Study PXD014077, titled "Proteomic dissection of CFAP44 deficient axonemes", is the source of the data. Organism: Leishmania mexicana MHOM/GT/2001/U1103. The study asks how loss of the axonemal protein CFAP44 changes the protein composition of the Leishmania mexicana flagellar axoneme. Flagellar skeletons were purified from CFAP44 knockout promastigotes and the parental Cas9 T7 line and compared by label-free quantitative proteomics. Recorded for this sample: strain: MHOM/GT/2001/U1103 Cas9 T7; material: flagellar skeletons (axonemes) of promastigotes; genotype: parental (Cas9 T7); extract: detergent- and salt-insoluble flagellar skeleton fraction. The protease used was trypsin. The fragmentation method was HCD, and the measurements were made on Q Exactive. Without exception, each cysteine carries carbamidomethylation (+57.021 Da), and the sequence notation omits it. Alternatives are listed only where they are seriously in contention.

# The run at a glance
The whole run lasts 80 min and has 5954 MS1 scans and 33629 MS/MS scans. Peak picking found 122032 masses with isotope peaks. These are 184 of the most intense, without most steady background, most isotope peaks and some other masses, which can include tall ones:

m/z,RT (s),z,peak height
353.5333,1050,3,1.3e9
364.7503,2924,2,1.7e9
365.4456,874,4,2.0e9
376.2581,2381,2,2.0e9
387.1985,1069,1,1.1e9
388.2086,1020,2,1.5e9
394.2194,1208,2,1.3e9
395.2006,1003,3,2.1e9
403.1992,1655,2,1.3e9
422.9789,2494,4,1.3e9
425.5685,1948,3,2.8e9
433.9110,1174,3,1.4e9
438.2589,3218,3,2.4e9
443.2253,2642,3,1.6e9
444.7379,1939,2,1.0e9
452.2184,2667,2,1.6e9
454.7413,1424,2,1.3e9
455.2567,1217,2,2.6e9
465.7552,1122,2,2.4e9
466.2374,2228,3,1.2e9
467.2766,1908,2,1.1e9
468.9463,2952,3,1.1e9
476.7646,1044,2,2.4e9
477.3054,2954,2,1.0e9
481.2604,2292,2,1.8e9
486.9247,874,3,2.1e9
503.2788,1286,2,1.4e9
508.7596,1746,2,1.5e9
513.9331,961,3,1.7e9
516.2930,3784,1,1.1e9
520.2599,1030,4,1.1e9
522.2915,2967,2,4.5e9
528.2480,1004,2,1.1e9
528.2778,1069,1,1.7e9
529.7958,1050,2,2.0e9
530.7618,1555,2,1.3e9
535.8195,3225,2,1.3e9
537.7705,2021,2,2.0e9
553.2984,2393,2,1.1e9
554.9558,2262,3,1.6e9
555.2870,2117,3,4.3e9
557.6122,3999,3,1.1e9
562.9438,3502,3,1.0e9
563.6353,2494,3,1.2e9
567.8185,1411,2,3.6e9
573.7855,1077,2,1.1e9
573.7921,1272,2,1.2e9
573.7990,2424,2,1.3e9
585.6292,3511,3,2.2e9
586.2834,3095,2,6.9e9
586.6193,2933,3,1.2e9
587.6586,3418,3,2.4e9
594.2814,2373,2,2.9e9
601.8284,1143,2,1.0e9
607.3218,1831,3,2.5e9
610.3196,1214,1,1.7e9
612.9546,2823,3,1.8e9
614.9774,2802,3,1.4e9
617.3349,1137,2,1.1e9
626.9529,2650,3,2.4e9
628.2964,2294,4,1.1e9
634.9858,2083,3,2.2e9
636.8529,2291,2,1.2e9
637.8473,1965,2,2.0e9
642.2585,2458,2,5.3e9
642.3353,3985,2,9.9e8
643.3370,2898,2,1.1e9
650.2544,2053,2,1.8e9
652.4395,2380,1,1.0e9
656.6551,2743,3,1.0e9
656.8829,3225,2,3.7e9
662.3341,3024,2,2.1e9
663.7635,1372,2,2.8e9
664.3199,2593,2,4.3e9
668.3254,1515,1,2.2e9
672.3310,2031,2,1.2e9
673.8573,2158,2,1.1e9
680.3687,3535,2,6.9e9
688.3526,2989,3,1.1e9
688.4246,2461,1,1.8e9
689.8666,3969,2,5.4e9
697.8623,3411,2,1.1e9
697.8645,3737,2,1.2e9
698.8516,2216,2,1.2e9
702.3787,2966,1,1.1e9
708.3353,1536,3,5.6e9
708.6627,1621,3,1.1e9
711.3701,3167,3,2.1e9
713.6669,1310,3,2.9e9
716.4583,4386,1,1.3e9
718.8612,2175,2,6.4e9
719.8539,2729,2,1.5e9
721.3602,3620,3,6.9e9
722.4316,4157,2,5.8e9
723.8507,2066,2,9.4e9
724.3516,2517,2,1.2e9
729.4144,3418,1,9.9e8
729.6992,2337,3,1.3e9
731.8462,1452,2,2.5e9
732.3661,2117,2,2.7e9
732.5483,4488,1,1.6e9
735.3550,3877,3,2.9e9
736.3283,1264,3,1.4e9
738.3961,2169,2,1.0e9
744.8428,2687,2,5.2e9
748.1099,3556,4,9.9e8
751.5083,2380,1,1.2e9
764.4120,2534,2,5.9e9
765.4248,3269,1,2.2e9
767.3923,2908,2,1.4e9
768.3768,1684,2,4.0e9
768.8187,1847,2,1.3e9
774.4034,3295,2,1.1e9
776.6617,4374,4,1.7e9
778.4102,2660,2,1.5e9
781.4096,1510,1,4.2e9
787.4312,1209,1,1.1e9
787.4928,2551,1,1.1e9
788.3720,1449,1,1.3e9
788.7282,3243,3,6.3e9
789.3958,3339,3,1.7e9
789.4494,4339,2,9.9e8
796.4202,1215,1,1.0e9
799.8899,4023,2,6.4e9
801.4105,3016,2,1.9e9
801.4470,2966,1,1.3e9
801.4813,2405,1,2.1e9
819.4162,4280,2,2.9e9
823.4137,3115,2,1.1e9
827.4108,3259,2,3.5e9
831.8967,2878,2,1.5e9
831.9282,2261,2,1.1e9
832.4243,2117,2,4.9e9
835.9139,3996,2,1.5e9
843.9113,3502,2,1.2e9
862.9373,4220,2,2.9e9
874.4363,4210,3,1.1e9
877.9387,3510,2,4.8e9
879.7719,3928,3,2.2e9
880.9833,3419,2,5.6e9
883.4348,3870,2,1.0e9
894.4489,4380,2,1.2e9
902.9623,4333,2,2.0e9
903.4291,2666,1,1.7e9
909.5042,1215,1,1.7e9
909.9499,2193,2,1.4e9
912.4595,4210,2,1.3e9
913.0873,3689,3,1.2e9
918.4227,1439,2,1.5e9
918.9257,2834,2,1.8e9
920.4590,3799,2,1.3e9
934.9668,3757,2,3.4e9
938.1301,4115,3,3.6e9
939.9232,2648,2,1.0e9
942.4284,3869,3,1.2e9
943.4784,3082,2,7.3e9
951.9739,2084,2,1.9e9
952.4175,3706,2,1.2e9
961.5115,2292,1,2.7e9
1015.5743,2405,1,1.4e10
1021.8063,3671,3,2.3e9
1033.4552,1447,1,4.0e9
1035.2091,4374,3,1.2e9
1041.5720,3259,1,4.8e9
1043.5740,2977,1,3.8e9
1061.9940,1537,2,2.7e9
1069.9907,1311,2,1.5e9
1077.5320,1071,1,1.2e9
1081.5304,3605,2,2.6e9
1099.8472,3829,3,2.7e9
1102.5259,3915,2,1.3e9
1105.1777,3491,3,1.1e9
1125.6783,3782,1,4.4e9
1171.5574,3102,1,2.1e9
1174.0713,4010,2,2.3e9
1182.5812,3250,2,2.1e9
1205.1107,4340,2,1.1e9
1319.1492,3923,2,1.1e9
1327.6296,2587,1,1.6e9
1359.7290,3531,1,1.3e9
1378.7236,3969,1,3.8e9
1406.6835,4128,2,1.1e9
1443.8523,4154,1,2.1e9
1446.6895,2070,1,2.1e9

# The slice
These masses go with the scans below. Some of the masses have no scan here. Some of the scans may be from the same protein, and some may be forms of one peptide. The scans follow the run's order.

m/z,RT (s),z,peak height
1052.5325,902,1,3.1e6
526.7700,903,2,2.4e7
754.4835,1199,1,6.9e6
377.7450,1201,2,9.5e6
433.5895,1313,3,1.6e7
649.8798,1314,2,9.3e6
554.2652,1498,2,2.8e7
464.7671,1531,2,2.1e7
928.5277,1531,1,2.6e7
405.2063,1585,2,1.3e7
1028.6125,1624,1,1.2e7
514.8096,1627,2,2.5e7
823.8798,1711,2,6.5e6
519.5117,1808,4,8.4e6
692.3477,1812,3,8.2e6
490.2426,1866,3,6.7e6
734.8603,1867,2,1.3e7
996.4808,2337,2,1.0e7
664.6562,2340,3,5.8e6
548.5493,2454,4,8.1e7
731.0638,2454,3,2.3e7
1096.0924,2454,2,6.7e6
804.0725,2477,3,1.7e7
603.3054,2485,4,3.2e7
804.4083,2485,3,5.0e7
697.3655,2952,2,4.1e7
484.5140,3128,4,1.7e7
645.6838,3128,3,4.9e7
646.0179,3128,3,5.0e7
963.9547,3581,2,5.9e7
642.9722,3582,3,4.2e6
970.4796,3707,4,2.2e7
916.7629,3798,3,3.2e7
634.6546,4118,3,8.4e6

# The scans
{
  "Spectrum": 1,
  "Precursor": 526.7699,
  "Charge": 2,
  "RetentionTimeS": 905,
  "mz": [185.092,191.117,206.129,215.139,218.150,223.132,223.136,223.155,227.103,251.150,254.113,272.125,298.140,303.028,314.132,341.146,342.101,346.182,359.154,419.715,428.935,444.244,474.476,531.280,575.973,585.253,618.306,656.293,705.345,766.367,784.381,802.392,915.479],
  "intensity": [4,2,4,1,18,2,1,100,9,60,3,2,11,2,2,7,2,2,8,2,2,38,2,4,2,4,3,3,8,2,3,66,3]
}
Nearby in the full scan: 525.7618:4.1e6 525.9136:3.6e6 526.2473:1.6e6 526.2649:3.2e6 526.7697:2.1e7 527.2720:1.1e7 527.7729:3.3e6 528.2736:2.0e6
Putative peptide: HLPSSSPEAK - 90%
Identified fragments:
int PS 185.092
y_2 218.150
a_2 223.155
int PE 227.103
b_2 251.150
int PSS-H2O 254.113
int PSS 272.125
int PEA 298.140
int SPE 314.132
int PSSS 359.154
y_4 444.244
y_5 531.280
int PSSSPE 585.253
y_6 618.306
y_7 705.345
y_8-H2O 784.381
y_8 802.392
y_9 915.479

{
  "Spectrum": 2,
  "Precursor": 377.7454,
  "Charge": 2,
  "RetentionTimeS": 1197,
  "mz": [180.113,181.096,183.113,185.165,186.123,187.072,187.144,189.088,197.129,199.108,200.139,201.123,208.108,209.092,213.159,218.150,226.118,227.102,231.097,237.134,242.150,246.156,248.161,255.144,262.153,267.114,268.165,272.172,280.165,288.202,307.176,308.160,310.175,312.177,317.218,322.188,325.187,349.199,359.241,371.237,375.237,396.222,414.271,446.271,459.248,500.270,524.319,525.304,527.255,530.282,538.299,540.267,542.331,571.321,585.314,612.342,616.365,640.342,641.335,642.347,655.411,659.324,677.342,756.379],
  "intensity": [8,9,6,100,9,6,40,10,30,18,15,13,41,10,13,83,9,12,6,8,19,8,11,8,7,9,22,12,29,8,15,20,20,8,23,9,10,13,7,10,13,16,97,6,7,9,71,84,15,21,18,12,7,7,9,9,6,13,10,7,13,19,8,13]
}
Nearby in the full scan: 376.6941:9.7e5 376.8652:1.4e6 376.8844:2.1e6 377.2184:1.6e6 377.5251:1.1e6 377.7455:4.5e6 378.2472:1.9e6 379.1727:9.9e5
Putative peptide: VIQPVAK - 99%
Identified fragments:
a_2 185.165
y_2-H2O 200.139
y_2-NH3 201.123
b_2 213.159
y_2 218.150
int PVA 268.165
y_3 317.218
int QPV 325.187
int QPVA 396.222
y_4 414.271
y_5-NH3 525.304
y_5 542.331
y_6 655.411
Further peaks fit a co-eluting peptide: VTSSPEAFHR, charge 3, m/z 377.53; its peaks: y_2 312.177, y_3 459.248, y_4 530.282, y_5 659.324, y_6 756.379

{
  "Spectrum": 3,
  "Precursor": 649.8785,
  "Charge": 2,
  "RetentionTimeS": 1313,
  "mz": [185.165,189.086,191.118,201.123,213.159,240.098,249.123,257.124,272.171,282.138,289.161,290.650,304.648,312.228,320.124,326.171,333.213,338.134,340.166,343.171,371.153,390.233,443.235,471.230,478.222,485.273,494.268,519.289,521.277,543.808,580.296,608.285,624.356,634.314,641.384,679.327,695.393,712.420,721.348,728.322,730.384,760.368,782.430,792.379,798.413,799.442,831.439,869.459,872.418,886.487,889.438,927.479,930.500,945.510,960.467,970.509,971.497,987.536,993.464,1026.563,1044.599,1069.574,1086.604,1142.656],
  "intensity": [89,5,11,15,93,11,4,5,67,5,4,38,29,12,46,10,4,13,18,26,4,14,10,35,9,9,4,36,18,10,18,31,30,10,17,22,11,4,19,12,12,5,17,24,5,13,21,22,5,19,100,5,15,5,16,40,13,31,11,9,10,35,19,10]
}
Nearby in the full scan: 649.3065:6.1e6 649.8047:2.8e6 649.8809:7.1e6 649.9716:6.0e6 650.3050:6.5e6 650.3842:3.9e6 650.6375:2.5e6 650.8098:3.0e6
Putative peptide: VIVTSSAPVRGGR - 99%
Identified fragments:
a_2 185.165
b_2 213.159
y_3 289.161
b_3 312.228
y_10^2 494.268
y_11^2 543.808
y_6-NH3 624.356
y_6 641.384
y_7-NH3 695.393
y_7 712.420
y_8-NH3 782.430
y_9-NH3 869.459
y_9 886.487
y_10-NH3 970.509
y_10 987.536
y_11-NH3 1069.574
y_11 1086.604

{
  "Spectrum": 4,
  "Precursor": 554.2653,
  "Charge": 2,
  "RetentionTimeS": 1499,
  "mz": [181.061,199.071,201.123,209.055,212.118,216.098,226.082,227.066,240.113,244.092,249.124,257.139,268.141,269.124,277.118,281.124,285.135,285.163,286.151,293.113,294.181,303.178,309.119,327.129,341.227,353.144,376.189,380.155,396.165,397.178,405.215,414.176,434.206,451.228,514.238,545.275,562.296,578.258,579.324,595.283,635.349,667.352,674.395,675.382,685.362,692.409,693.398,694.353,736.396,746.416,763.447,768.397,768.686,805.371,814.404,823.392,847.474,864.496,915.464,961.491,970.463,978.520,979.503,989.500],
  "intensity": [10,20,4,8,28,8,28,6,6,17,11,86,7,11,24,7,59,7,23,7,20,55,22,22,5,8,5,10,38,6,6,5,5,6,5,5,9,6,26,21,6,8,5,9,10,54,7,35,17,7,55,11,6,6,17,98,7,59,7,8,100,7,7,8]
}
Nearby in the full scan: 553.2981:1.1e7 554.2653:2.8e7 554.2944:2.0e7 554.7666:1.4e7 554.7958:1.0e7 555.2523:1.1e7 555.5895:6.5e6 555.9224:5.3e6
Putative peptide: HFEVYEQR - 99%
Identified fragments:
int FE-CO 249.124
a_2 257.139
int FE 277.118
b_2 285.135
y_2-NH3 286.151
int YE 293.113
y_2 303.178
int FEV 376.189
b_3-H2O 396.165
b_3 414.176
y_4-NH3 578.258
y_4 595.283
y_5 694.353
y_6 823.392
y_7 970.463

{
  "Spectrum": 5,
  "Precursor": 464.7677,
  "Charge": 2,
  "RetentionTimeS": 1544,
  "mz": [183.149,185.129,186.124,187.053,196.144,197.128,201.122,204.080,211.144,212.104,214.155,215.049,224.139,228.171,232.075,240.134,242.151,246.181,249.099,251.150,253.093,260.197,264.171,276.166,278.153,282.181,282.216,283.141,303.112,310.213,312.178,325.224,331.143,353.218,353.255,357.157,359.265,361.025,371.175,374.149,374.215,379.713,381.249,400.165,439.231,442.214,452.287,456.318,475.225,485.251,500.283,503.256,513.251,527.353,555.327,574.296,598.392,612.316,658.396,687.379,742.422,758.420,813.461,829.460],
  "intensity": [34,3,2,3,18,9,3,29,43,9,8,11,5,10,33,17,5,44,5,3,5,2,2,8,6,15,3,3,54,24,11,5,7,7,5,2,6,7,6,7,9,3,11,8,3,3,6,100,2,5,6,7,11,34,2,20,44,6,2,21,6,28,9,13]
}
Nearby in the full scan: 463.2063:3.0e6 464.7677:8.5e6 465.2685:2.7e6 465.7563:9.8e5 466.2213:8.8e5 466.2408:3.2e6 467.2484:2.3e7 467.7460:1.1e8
Putative peptide: VACAAPIVK - 99%
Identified fragments:
y_2-H2O 228.171
int AAP 240.134
y_2 246.181
int API 282.181
int ACA 303.112
int PIV 310.213
b_3 331.143
int AAPI 353.218
y_3 359.265
int ACAA 374.149
y_7^2 379.713
int APIV 381.249
int CAAP 400.165
y_4 456.318
y_5 527.353
y_6 598.392
y_7 758.420
y_8 829.460
Further peaks fit a co-eluting peptide: QLLAEAQR, charge 2, m/z 464.76; its peaks: b_2 242.151, y_3 374.215, y_4 503.256, y_5 574.296, y_6 687.379

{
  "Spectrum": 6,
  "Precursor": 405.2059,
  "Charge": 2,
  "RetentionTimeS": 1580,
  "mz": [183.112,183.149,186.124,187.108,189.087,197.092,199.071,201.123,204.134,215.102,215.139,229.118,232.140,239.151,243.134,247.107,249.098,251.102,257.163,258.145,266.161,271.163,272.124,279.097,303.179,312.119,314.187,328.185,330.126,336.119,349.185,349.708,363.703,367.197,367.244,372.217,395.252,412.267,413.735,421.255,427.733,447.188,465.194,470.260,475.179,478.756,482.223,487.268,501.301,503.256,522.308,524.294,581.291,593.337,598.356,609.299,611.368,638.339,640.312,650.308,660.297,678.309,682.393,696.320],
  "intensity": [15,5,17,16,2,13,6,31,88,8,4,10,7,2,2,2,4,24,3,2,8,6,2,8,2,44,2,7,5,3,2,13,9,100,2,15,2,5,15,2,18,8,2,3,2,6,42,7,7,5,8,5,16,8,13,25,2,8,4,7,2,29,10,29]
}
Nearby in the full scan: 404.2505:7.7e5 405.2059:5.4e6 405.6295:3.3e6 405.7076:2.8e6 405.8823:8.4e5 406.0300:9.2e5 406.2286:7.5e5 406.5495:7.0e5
Putative peptide: no reliable match

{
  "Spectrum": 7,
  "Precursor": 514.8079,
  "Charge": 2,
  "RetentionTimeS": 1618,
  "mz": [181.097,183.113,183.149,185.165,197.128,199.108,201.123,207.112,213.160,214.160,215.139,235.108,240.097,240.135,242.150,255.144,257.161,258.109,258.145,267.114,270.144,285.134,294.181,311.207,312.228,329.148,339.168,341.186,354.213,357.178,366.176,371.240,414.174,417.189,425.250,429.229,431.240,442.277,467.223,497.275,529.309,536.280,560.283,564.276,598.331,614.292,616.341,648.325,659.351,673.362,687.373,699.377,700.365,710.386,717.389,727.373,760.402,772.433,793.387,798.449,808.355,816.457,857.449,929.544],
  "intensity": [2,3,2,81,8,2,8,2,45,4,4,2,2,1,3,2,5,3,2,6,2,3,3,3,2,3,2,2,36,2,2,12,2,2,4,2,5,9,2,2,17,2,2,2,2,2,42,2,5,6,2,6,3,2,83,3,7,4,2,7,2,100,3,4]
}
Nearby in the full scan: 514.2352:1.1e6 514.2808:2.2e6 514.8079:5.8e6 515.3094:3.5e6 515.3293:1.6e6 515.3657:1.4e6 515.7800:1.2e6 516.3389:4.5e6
Relative to scan 3, the neutral mass is about 270.14 Da lighter. Recurring here: scan 3's b_2 and b_3. Shifted by that mass: that scan's y_6 to 371.240 (y_3 here), y_7 to 442.277 (y_4 here), y_9 to 616.341 (y_6 here), y_10 to 717.389 (y_7 here), y_11 to 816.457 (y_8 here).
Putative peptide: VIVTSSAPVR - 99%
Identified fragments:
int VT-H2O 183.113
a_2 185.165
int PV 197.128
int VT 201.123
b_2 213.160
y_2-NH3 257.161
b_3 312.228
y_3-NH3 354.213
y_3 371.240
y_4-NH3 425.250
y_4 442.277
y_5 529.309
y_6-H2O 598.331
y_6 616.341
y_7-H2O 699.377
y_7-NH3 700.365
y_7 717.389
y_8-H2O 798.449
y_8 816.457
y_9 929.544

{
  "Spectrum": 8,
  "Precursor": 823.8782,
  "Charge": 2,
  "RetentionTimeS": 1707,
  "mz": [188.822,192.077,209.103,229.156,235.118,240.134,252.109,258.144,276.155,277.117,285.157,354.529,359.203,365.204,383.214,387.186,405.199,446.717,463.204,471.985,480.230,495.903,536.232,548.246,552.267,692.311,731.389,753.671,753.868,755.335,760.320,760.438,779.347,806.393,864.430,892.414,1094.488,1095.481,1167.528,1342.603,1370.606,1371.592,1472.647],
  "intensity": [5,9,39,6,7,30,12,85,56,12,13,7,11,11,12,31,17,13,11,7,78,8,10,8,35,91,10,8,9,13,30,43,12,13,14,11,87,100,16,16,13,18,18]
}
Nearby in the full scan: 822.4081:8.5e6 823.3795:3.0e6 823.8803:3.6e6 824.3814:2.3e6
Putative peptide: AHRDPDSLSDFEEK as its M+1 isotope - 99%
Identified fragments:
b_2 209.103
y_2-H2O 258.144
y_2 276.155
int FE 277.117
b_3 365.204
y_3-H2O 387.186
y_3 405.199
b_8^2 446.717
b_4-NH3 463.204
b_4 480.230
y_4 552.267
b_6 692.311
b_7 779.347
b_10 1094.488
a_12 1342.603
b_12 1370.606

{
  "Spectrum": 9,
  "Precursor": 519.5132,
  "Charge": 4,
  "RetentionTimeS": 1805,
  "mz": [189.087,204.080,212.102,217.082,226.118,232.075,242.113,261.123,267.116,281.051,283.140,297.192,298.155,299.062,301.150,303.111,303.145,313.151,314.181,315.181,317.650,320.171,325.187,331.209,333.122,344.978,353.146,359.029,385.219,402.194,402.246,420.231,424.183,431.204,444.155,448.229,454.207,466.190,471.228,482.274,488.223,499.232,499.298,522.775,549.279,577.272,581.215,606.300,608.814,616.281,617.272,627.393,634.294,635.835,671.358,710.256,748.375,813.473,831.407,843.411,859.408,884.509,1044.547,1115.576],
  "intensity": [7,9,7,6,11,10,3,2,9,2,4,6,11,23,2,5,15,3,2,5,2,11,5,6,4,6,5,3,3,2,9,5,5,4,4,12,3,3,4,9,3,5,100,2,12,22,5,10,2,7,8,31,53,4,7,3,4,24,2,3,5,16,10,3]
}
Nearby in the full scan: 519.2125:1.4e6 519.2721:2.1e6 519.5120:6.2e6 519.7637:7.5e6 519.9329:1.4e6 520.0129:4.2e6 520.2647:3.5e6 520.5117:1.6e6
Putative peptide: YRQEGPQTACAWKPAGVR - 99%
Identified fragments:
int AC-CO 204.080
int PQ 226.118
int AC 232.075
int GPQ 283.140
int KPA 297.192
int QTA 301.150
int ACA 303.111
b_2-NH3 303.145
y_3-NH3 314.181
int WK 315.181
b_5^2 317.650
b_2 320.171
int PAGV 325.187
y_3 331.209
int TAC 333.122
y_4-NH3 385.219
y_4 402.246
a_3 420.231
b_3-NH3 431.204
b_3 448.229
int RQEG 471.228
y_5-NH3 482.274
y_5 499.298
y_9^2 522.775
a_4 549.279
b_4 577.272
a_5 606.300
y_11^2 608.814
b_5-H2O 616.281
b_5-NH3 617.272
y_6 627.393
b_5 634.294
y_7 813.473
a_7 831.407
b_7 859.408
y_8 884.509
y_9 1044.547
y_10 1115.576

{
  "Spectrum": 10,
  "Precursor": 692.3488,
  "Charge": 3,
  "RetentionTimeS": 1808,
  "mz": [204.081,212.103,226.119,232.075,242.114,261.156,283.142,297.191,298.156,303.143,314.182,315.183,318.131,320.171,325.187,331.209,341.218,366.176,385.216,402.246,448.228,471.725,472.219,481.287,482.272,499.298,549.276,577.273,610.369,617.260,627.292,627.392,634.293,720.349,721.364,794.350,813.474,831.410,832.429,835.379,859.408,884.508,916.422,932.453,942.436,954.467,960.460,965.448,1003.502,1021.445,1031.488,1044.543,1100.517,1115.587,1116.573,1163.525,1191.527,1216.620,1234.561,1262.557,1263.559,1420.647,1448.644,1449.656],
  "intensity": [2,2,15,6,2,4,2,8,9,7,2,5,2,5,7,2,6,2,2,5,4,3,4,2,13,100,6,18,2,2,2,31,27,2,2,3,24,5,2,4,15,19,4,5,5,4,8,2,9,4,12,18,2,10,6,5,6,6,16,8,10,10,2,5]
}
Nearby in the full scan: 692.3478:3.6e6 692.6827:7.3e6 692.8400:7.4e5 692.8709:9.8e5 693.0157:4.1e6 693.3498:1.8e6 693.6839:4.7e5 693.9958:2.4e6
Same neutral mass as scan 9, at another charge and at about the same time. Shared peaks include that scan's y_3, y_4, y_5, y_6, y_7, y_8, y_9 and y_10.
Putative peptide: YRQEGPQTACAWKPAGVR - 99%
Identified fragments:
int AC-CO 204.081
int PQ 226.119
int AC 232.075
int GPQ 283.142
int KPA 297.191
b_2-NH3 303.143
y_3-NH3 314.182
int WK 315.183
b_2 320.171
int PAGV 325.187
y_3 331.209
b_6^2 366.176
y_4-NH3 385.216
y_4 402.246
b_3 448.228
b_8-H2O^2 471.725
b_8-NH3^2 472.219
y_5-NH3 482.272
y_5 499.298
a_4 549.276
b_4 577.273
y_6-NH3 610.369
b_5-NH3 617.260
y_6 627.392
b_5 634.293
y_13^2 721.364
y_7 813.474
a_7 831.410
b_7 859.408
y_8 884.508
a_8 932.453
b_8-H2O 942.436
b_8 960.460
b_9 1031.488
y_9 1044.543
y_10 1115.587
a_10 1163.525
b_10 1191.527
y_11 1216.620
a_11 1234.561
b_11 1262.557
b_11 M+1 1263.559
a_12 1420.647
b_12 1448.644

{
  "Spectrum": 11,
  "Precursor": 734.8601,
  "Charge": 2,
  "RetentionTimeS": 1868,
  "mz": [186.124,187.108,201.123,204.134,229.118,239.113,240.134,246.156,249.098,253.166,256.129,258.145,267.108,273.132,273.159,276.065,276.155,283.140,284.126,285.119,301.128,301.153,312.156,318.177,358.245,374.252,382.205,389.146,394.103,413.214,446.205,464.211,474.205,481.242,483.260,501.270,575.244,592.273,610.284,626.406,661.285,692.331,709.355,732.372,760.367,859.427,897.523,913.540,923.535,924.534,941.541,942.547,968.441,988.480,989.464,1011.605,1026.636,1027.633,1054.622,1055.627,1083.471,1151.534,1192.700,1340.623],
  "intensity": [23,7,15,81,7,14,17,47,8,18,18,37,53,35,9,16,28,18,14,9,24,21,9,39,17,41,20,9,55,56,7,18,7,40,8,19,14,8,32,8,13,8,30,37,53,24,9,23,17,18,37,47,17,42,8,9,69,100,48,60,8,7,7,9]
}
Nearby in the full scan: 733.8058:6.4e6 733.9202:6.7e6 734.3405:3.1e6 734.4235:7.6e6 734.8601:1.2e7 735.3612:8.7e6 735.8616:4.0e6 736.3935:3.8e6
Putative peptide: KGSLDCVVEYNGK - 99%
Identified fragments:
b_2 186.124
y_2-NH3 187.108
y_2 204.134
int GSL-H2O 240.134
b_3-NH3 256.129
int GSL 258.145
b_3 273.159
y_3-NH3 301.153
y_3 318.177
int LDC 389.146
y_4-NH3 464.211
int DCVV 474.205
y_4 481.242
b_5-H2O 483.260
b_5 501.270
y_5-H2O 592.273
y_5 610.284
b_6 661.285
y_6-NH3 692.331
y_6 709.355
a_7 732.372
b_7 760.367
b_8 859.427
y_8 968.441
b_9 988.480
y_9 1083.471
b_10 1151.534
y_12 1340.623

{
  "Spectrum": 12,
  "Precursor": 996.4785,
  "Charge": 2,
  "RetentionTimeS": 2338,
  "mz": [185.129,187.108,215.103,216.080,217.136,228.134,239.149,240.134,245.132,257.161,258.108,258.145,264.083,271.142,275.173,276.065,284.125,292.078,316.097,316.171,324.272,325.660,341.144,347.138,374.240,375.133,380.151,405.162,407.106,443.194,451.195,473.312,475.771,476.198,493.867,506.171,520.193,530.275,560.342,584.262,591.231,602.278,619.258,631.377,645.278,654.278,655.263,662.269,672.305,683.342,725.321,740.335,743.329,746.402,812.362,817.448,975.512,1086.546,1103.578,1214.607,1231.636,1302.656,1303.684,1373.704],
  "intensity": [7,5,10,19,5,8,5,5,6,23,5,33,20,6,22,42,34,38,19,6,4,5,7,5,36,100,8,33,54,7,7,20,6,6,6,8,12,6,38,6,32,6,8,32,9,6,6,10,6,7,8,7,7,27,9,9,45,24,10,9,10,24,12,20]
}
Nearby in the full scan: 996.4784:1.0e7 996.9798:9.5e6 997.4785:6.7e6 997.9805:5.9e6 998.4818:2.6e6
Putative peptide: VDCMLAAQQGTADASVVQK - 99%
Identified fragments:
int LA 185.129
a_2 187.108
b_2 215.103
int ML-CO 217.136
int VQ 228.134
int ML 245.132
y_2-H2O 257.161
int ADA 258.108
y_2-NH3 258.145
int CM-CO 264.083
int AAQ 271.142
y_2 275.173
int DC 276.065
int CM 292.078
int MLA 316.171
a_3 347.138
y_3 374.240
b_3 375.133
int CML 405.162
int DCM 407.106
y_4 473.312
int CMLA 476.198
b_4 506.171
int DCML 520.193
y_5 560.342
b_5 619.258
y_6 631.377
b_7-H2O 743.329
y_7 746.402
y_8 817.448
y_10 975.512
y_11-NH3 1086.546
y_11 1103.578
y_12-NH3 1214.607
y_12 1231.636
y_13 1302.656
y_14 1373.704

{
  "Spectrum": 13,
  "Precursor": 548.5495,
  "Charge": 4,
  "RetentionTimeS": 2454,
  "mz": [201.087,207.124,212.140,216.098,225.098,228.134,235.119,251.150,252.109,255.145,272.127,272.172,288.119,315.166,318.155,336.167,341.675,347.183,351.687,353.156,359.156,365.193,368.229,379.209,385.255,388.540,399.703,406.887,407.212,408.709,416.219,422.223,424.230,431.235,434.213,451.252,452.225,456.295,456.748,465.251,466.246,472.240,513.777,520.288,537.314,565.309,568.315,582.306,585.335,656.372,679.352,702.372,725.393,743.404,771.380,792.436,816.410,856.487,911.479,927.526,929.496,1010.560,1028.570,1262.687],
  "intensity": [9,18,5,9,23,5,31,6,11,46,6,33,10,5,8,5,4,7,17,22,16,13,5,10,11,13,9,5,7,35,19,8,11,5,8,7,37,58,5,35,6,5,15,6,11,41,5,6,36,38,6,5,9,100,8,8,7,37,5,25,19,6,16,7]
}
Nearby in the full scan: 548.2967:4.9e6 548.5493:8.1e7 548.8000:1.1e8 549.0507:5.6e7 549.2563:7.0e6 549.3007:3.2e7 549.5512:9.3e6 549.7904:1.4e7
Putative peptide: HSGAVLHNLPHTAISAEALPR - 99%
Identified fragments:
int AE 201.087
int PH-CO 207.124
int SGA 216.098
b_2 225.098
int NL 228.134
int PH 235.119
int LH 251.150
int HN 252.109
y_2-NH3 255.145
y_2 272.172
int SAE 288.119
int SGAV 315.166
int PHT-H2O 318.155
int PHT 336.167
b_7^2 351.687
b_4 353.156
int SAEA 359.156
int LHN 365.193
y_3-NH3 368.229
y_3 385.255
b_11^3 388.540
b_8-H2O^2 399.703
b_8^2 408.709
b_12^3 422.223
a_5 424.230
b_5-H2O 434.213
b_5 452.225
y_4 456.295
b_9^2 465.251
b_10^2 513.777
int PHTAI 520.288
a_6 537.314
b_6 565.309
b_11^2 582.306
y_5 585.335
y_6 656.372
b_7 702.372
y_7-H2O 725.393
y_7 743.404
b_8 816.410
y_8 856.487
b_9-H2O 911.479
y_9 927.526
b_9 929.496
y_10-H2O 1010.560
y_10 1028.570
y_12 1262.687

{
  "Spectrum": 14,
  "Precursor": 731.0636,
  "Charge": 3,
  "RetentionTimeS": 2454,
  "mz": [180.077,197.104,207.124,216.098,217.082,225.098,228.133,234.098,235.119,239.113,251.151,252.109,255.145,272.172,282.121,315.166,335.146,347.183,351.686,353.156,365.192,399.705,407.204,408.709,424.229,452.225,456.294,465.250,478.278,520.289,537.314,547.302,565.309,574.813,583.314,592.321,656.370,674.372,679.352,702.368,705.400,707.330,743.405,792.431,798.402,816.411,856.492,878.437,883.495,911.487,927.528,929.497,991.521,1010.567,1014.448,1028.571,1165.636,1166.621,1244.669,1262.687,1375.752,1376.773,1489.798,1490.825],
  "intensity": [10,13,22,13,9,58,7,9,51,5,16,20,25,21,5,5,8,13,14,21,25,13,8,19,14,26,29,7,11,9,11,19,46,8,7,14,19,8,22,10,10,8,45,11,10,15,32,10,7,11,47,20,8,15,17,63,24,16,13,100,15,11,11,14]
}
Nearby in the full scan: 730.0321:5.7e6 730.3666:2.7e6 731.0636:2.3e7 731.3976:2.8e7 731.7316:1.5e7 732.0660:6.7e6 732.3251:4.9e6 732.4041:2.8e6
The same neutral mass as scan 13, in a different charge state and at about the same time. Recurring here: scan 13's y_2, y_4, y_6, y_7, y_8, y_9, y_10 and y_12.
Putative peptide: HSGAVLHNLPHTAISAEALPR - 99%
Identified fragments:
a_2 197.104
int PH-CO 207.124
int SGA 216.098
b_2 225.098
int NL 228.133
int PH 235.119
int HT 239.113
int LH 251.151
int HN 252.109
y_2-NH3 255.145
y_2 272.172
b_3 282.121
int SGAV 315.166
b_4-H2O 335.146
b_7^2 351.686
b_4 353.156
int LHN 365.192
b_8-H2O^2 399.705
int PHTA 407.204
b_8^2 408.709
a_5 424.229
b_5 452.225
y_4 456.294
b_9^2 465.250
int LHNL 478.278
int PHTAI 520.289
a_6 537.314
b_6-H2O 547.302
b_6 565.309
y_11-NH3^2 574.813
y_11^2 583.314
y_6 656.370
a_7 674.372
b_7 702.368
y_7 743.405
b_8-H2O 798.402
b_8 816.411
y_8 856.492
b_9-H2O 911.487
y_9 927.528
b_9 929.497
y_10-H2O 1010.567
y_10 1028.571
y_11 1165.636
y_12-H2O 1244.669
y_12 1262.687
y_13 1375.752
y_14 1489.798

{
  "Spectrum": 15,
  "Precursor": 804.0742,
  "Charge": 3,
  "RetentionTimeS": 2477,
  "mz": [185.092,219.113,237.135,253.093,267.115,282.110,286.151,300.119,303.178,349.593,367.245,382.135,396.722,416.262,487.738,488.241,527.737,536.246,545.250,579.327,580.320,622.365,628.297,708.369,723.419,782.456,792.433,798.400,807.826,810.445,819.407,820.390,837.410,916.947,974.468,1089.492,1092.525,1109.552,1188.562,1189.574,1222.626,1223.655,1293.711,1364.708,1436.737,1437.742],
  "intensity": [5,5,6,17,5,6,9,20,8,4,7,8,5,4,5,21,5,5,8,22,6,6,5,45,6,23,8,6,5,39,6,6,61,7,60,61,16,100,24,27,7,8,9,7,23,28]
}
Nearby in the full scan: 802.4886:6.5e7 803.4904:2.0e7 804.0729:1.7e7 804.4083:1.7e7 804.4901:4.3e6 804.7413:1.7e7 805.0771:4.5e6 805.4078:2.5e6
Putative peptide: RPLPTGTSPSDIVDHEEYIQR - 99%
Identified fragments:
int SP 185.092
b_2-NH3 237.135
int DH 253.093
int PSD-H2O 282.110
y_2-NH3 286.151
int PSD 300.119
y_2 303.178
b_3 367.245
int DHE 382.135
b_8-H2O^2 396.722
y_3 416.262
y_7^2 487.738
y_8-H2O^2 536.246
y_8^2 545.250
y_4 579.327
b_6 622.365
y_5 708.369
b_7 723.419
a_8 782.456
b_8-H2O 792.433
prec-NH3^3 798.400
b_8 810.445
y_6-H2O 819.407
y_6-NH3 820.390
y_6 837.410
y_7 974.468
y_8 1089.492
b_11-NH3 1092.525
b_11 1109.552
y_9 1188.562
y_9 M+1 1189.574
b_14 1436.737
b_14 M+1 1437.742

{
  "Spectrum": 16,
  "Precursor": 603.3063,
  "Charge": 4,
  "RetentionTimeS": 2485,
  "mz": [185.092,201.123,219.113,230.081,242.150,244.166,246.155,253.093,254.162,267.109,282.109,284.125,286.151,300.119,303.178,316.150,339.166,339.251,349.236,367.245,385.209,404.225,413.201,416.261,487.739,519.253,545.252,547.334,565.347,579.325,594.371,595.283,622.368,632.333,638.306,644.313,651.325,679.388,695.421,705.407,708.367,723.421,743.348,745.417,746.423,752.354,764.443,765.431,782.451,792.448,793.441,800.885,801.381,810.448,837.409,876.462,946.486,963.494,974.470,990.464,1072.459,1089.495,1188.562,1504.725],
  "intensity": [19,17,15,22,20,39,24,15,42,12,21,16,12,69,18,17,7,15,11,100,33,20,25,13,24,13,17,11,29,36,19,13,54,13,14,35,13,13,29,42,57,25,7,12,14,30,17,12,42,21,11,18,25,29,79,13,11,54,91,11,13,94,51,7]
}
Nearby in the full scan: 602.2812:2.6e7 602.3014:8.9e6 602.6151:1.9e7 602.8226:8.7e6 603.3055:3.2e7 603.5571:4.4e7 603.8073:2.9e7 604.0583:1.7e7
The same neutral mass as scan 15, in a different charge state and at about the same time. Shared peaks include that scan's y_4, y_5, y_6, y_7, y_7^2, y_8, y_8^2 and y_9.
Putative peptide: RPLPTGTSPSDIVDHEEYIQR - 99%
Identified fragments:
int SP 185.092
int DH 253.093
b_2 254.162
int HE 267.109
int PSD-H2O 282.109
y_2-NH3 286.151
int PSD 300.119
y_2 303.178
int SDI 316.150
a_3 339.251
b_3-H2O 349.236
b_3 367.245
int PSDI 413.201
y_3 416.261
y_7^2 487.739
y_8^2 545.252
b_5-H2O 547.334
b_5 565.347
y_4 579.325
a_6 594.371
b_6 622.368
y_10^2 651.325
a_7 695.421
b_7-H2O 705.407
y_5 708.367
b_7 723.421
y_12-H2O^2 743.348
y_12^2 752.354
a_8 782.451
y_13^2 800.885
y_13^2 M+1 801.381
b_8 810.448
y_6 837.409
y_7 974.470
y_8-NH3 1072.459
y_8 1089.495
y_9 1188.562
Further peaks fit a co-eluting peptide: LQSMLIDTQR, charge 2, m/z 602.82; its peaks: b_2 242.150, y_3 404.225, y_4 519.253, y_5 632.333, y_6 745.417, y_7 876.462, y_8 963.494

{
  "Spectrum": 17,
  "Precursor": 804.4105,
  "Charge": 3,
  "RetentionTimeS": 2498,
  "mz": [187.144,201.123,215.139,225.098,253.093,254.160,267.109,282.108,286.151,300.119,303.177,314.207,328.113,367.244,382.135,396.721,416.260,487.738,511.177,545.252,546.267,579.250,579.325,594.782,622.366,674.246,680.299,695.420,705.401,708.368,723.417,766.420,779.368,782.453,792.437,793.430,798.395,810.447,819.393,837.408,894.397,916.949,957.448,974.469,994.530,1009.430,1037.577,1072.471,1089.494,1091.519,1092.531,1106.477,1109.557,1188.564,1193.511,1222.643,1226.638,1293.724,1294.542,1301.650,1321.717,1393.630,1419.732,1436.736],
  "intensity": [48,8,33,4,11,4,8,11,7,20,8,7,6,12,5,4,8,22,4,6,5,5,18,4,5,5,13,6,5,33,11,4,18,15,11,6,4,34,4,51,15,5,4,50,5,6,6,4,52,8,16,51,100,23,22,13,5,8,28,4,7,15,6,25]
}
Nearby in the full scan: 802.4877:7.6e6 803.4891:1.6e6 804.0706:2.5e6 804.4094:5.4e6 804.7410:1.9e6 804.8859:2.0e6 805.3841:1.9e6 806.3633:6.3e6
Putative peptide: RPLPTGTSPSDIVDHEEYIQR as its M+1 isotope - 99%
Identified fragments:
int DH-CO 225.098
int DH 253.093
b_2 254.160
int HE 267.109
int PSD-H2O 282.108
y_2-NH3 286.151
int PSD 300.119
y_2 303.177
b_3 367.244
int DHE 382.135
b_8-H2O^2 396.721
y_3 416.260
y_7^2 487.738
int DHEE 511.177
y_8^2 545.252
y_4 579.325
y_9^2 594.782
b_6 622.366
a_7 695.420
b_7-H2O 705.401
y_5 708.368
b_7 723.417
a_8 782.453
b_8-H2O 792.437
prec-NH3^3 798.395
b_8 810.447
y_6-H2O 819.393
y_6 837.408
y_7-NH3 957.448
y_7 974.469
b_10 994.530
y_8-NH3 1072.471
y_8 1089.494
b_11-NH3 1092.531
b_11 1109.557
y_9 1188.564
b_12 1222.643
y_10 1301.650
b_13 1321.717
b_14 1436.736

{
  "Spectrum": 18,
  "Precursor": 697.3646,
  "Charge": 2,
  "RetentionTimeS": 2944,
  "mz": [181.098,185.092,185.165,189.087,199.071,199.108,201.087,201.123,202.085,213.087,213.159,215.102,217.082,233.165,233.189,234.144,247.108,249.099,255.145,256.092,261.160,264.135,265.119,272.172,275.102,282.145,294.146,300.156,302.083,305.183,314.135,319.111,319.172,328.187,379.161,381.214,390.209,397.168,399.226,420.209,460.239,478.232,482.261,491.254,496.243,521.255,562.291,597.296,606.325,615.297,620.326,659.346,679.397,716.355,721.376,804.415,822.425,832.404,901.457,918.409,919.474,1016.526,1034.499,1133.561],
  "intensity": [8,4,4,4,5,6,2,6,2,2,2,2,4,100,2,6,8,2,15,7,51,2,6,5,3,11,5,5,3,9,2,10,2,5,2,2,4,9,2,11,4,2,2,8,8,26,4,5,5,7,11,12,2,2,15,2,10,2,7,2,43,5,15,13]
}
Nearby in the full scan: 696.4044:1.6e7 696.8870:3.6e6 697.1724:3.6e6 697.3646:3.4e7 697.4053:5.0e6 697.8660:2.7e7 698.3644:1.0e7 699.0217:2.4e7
Putative peptide: FLVDPTTVTDASK - 99%
Identified fragments:
int PT-H2O 181.098
int DP-CO 185.092
int LV-CO 185.165
int TD-CO 189.087
int TD-H2O 199.071
int PT 199.108
int TV 201.123
int DP 213.087
int LV 213.159
int VD 215.102
int TD 217.082
a_2 233.165
y_2 234.144
b_2 261.160
int PTT-H2O 282.145
int PTT 300.156
y_3 305.183
int DPT 314.135
int LVD 328.187
int PTTV 399.226
y_4 420.209
y_9^2 460.239
y_5 521.255
int PTTVTD 615.297
y_6 620.326
y_7 721.376
y_8-H2O 804.415
y_8 822.425
y_9-H2O 901.457
y_9 919.474
y_10 1034.499
y_11 1133.561

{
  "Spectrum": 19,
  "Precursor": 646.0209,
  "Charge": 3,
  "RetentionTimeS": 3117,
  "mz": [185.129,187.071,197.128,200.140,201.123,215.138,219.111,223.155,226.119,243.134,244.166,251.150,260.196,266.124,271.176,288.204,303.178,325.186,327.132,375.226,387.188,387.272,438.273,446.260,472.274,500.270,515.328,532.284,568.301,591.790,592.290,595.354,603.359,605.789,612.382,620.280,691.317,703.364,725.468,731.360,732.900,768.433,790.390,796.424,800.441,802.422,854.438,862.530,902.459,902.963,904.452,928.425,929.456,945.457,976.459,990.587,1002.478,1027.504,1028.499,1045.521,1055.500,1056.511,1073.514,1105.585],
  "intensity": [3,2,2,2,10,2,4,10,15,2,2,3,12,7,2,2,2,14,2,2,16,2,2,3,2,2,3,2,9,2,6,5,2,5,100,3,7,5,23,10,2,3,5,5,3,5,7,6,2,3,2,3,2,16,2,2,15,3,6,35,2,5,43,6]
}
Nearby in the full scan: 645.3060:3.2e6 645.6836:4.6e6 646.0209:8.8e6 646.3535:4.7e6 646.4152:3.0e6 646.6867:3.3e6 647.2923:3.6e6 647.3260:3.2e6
Putative peptide: RPWQYVDGAHLPQVLR as its M+1 isotope - 99%
Identified fragments:
int HL-CO 223.155
int PQ 226.119
int HL 251.150
int GAH 266.124
y_2-NH3 271.176
y_2 288.204
int PQV 325.186
y_3 387.272
int LPQV 438.273
y_4 515.328
b_4 568.301
y_5-NH3 595.354
b_10^2 605.789
y_5 612.382
a_5 703.364
y_6 725.468
b_5 731.360
y_7 862.530
b_7-NH3 928.425
b_7 945.457
y_9 990.587
b_8 1002.478
a_9 1045.521
b_9-H2O 1055.500
b_9-H2O M+1 1056.511
b_9 1073.514

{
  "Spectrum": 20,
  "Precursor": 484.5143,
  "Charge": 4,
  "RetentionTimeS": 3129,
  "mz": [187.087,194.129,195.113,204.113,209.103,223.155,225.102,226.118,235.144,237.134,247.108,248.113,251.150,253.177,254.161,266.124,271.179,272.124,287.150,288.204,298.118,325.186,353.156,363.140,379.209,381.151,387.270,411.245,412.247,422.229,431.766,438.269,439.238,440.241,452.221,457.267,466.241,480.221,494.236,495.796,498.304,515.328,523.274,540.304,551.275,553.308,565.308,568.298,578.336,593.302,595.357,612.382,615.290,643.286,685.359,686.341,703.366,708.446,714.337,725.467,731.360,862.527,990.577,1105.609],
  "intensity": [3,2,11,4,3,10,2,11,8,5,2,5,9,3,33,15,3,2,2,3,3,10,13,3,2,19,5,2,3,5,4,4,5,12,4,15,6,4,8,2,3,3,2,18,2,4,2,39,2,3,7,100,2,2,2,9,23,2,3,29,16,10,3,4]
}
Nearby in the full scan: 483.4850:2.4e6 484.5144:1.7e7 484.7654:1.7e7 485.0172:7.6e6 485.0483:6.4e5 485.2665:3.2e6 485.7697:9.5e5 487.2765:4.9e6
Putative peptide: RPWQYVDGAHLPQVLR - 99%
Identified fragments:
int AH 209.103
int HL-CO 223.155
int PQ 226.118
b_2-NH3 237.134
int HL 251.150
b_2 254.161
int GAH 266.124
y_2-NH3 271.179
int VDG 272.124
y_2 288.204
int PQV 325.186
int GAHL 379.209
int DGAH 381.151
y_3 387.270
a_3 412.247
b_3-H2O 422.229
y_7^2 431.766
int LPQV 438.269
b_3 440.241
y_9^2 495.796
y_4-NH3 498.304
y_4 515.328
a_4 540.304
b_4-NH3 551.275
y_10^2 553.308
b_4 568.298
y_5-NH3 595.357
y_5 612.382
a_5 703.366
y_6-NH3 708.446
b_5-NH3 714.337
y_6 725.467
b_5 731.360
y_7 862.527
y_9 990.577
y_10 1105.609

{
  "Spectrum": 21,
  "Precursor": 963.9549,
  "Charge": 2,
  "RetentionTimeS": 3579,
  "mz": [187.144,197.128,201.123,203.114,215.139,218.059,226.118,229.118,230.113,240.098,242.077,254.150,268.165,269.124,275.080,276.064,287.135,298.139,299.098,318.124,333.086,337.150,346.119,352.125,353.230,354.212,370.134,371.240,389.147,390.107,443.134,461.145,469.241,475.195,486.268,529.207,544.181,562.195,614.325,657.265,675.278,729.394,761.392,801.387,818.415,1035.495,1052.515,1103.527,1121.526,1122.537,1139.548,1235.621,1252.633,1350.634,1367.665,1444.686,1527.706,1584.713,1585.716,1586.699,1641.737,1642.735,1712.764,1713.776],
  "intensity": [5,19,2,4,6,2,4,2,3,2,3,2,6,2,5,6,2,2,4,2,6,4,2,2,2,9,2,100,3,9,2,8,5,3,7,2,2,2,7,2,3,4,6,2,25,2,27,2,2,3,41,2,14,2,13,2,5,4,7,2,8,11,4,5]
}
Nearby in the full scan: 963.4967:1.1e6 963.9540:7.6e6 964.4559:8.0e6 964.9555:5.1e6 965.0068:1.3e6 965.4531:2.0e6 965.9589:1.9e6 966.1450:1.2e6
Putative peptide: LTAGGCDLSSFGFQDPVR - 99%
Identified fragments:
a_2 187.144
b_2-H2O 197.128
int LS 201.123
b_2 215.139
int GC 218.059
int DL 229.118
int TAG 230.113
b_3-H2O 268.165
int GGC 275.080
int CD 276.064
int TAGG 287.135
int GCD 333.086
int AGGC 346.119
y_3-H2O 353.230
y_3-NH3 354.212
y_3 371.240
int CDL 389.147
int GGCD 390.107
y_4-NH3 469.241
y_4 486.268
y_5 614.325
b_7-H2O 657.265
b_7 675.278
y_6 761.392
y_7-NH3 801.387
y_7 818.415
y_9-NH3 1035.495
y_9 1052.515
y_10 1139.548
y_11 1252.633
y_12-NH3 1350.634
y_12 1367.665
y_14 1584.713
y_14 M+1 1585.716
y_15 1641.737
y_15 M+1 1642.735
y_16 1712.764
y_16 M+1 1713.776

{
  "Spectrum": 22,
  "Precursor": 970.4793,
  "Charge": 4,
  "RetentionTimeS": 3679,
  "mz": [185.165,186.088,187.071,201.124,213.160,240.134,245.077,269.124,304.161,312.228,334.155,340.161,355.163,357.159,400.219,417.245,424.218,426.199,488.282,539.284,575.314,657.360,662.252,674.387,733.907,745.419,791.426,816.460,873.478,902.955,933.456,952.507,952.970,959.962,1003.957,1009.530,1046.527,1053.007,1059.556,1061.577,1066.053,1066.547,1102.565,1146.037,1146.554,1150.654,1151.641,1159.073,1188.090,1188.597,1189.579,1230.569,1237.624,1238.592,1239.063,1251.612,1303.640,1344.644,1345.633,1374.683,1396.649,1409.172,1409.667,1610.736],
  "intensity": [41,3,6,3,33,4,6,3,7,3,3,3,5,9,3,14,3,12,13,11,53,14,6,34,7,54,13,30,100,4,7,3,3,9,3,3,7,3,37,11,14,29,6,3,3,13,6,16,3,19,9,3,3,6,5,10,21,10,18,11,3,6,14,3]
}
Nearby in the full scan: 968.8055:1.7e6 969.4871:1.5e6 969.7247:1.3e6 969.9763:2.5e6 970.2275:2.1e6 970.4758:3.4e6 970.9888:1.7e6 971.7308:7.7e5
Putative peptide: VIVTSSAPVRGGRADDYSALDADGQADEWGAAVSALER as its M+3 isotope - 90%
Identified fragments:
a_2 185.165
int GQ 186.088
int AD 187.071
int VT 201.124
b_2 213.160
int DE 245.077
y_2 304.161
b_3 312.228
y_3-NH3 400.219
y_3 417.245
y_4 488.282
y_5 575.314
y_6-NH3 657.360
y_6 674.387
b_15^2 733.907
y_7 745.419
b_16^2 791.426
y_8 816.460
y_9 873.478
y_10 1059.556
b_23^2 1159.073
y_11 1188.597
b_25^2 1251.612
b_27^2 1344.644
b_28^2 1409.172
b_28^2 M+1 1409.667

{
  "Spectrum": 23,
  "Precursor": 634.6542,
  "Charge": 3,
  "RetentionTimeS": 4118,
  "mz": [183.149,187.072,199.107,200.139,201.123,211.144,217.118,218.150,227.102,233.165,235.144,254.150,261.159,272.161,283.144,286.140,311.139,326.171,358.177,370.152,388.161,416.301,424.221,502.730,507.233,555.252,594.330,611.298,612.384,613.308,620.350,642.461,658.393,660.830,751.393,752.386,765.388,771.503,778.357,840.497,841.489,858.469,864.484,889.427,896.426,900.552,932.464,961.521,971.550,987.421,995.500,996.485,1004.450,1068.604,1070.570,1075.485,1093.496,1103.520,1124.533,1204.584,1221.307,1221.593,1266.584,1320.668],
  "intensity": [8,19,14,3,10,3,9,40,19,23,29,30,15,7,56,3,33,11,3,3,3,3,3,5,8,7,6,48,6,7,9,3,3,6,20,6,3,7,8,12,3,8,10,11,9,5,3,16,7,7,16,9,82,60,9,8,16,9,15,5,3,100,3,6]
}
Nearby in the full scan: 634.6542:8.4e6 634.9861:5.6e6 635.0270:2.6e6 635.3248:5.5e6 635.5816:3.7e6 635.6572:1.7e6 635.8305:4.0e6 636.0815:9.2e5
Putative peptide: ASLFYVPEVMRFEDAK - 99%
Identified fragments:
y_2-H2O 200.139
y_2-NH3 201.123
y_2 218.150
b_3-H2O 254.150
b_3 272.161
int VPE 326.171
int LFY 424.221
y_10^2 611.298
int PEVMR 613.308
y_11^2 660.830
y_6 765.388
y_7 896.426
y_8 995.500
y_9 1124.533
y_10-NH3 1204.584
y_10 1221.593
y_11 1320.668
Further peaks fit a co-eluting peptide: DAVISANVRHDAEEMEELLIRK, charge 4, m/z 635.33; its peaks: b_2 187.072, b_3 286.140, y_3 416.301, y_5 642.461, y_6 771.503, y_7 900.552

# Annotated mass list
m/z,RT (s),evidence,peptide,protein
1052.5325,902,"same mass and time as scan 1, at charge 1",HLPSSSPEAK,Cilia- and flagella-associated protein 206 (E9AU38)
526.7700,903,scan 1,HLPSSSPEAK,Cilia- and flagella-associated protein 206 (E9AU38)
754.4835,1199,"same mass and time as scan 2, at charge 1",VIQPVAK,Cilia- and flagella-associated protein 206 (E9AU38)
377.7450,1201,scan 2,VIQPVAK,Cilia- and flagella-associated protein 206 (E9AU38)
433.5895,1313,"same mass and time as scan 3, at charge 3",VIVTSSAPVRGGR,Cilia- and flagella-associated protein 206 (E9AU38)
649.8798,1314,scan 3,VIVTSSAPVRGGR,Cilia- and flagella-associated protein 206 (E9AU38)
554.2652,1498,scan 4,HFEVYEQR,Cilia- and flagella-associated protein 206 (E9AU38)
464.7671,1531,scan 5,VACAAPIVK,Cilia- and flagella-associated protein 206 (E9AU38)
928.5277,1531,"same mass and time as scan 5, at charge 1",VACAAPIVK,Cilia- and flagella-associated protein 206 (E9AU38)
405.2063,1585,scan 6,unlabelled,-
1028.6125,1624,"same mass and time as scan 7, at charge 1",VIVTSSAPVR,Cilia- and flagella-associated protein 206 (E9AU38)
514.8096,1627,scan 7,VIVTSSAPVR,Cilia- and flagella-associated protein 206 (E9AU38)
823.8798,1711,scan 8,AHRDPDSLSDFEEK as its M+1 isotope,Cilia- and flagella-associated protein 206 (E9AU38)
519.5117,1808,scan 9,YRQEGPQTACAWKPAGVR,Cilia- and flagella-associated protein 206 (E9AU38)
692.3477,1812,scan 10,YRQEGPQTACAWKPAGVR,Cilia- and flagella-associated protein 206 (E9AU38)
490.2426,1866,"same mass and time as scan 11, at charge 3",KGSLDCVVEYNGK,Cilia- and flagella-associated protein 206 (E9AU38)
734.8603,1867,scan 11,KGSLDCVVEYNGK,Cilia- and flagella-associated protein 206 (E9AU38)
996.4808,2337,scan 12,VDCMLAAQQGTADASVVQK,Cilia- and flagella-associated protein 206 (E9AU38)
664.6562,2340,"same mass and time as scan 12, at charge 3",VDCMLAAQQGTADASVVQK,Cilia- and flagella-associated protein 206 (E9AU38)
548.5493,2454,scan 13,HSGAVLHNLPHTAISAEALPR,Cilia- and flagella-associated protein 206 (E9AU38)
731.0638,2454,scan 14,HSGAVLHNLPHTAISAEALPR,Cilia- and flagella-associated protein 206 (E9AU38)
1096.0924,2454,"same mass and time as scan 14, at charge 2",HSGAVLHNLPHTAISAEALPR,Cilia- and flagella-associated protein 206 (E9AU38)
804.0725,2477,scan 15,RPLPTGTSPSDIVDHEEYIQR,Cilia- and flagella-associated protein 206 (E9AU38)
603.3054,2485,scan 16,RPLPTGTSPSDIVDHEEYIQR,Cilia- and flagella-associated protein 206 (E9AU38)
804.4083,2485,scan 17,RPLPTGTSPSDIVDHEEYIQR as its M+1 isotope,Cilia- and flagella-associated protein 206 (E9AU38)
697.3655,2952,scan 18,FLVDPTTVTDASK,Cilia- and flagella-associated protein 206 (E9AU38)
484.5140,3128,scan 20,RPWQYVDGAHLPQVLR,Cilia- and flagella-associated protein 206 (E9AU38)
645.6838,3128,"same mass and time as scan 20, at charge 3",RPWQYVDGAHLPQVLR,Cilia- and flagella-associated protein 206 (E9AU38)
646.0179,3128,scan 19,RPWQYVDGAHLPQVLR as its M+1 isotope,Cilia- and flagella-associated protein 206 (E9AU38)
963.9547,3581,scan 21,LTAGGCDLSSFGFQDPVR,Cilia- and flagella-associated protein 206 (E9AU38)
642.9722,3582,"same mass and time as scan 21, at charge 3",LTAGGCDLSSFGFQDPVR,Cilia- and flagella-associated protein 206 (E9AU38)
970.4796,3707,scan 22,VIVTSSAPVRGGRADDYSALDADGQADEWGAAVSALER as its M+3 isotope,Cilia- and flagella-associated protein 206 (E9AU38)
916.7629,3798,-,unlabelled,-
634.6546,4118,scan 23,ASLFYVPEVMRFEDAK,Cilia- and flagella-associated protein 206 (E9AU38)

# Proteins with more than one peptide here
- Scans 1, 2, 3, 4, 5, 7, 8, 9, 10, 11, 12, 13, 14, 15, 16, 17, 18, 19, 20, 21, 22 and 23: 17 peptides of Cilia- and flagella-associated protein 206 (LMXM_36_6030, E9AU38). These scans cover residues 1630-1645, 1648-1665, 1669-1686, 1849-1867, 1880-1947, 2079-2091, 2134-2153, 2169-2205, 2244-2257, 2262-2269 and 2275-2284 of its 2336 residues.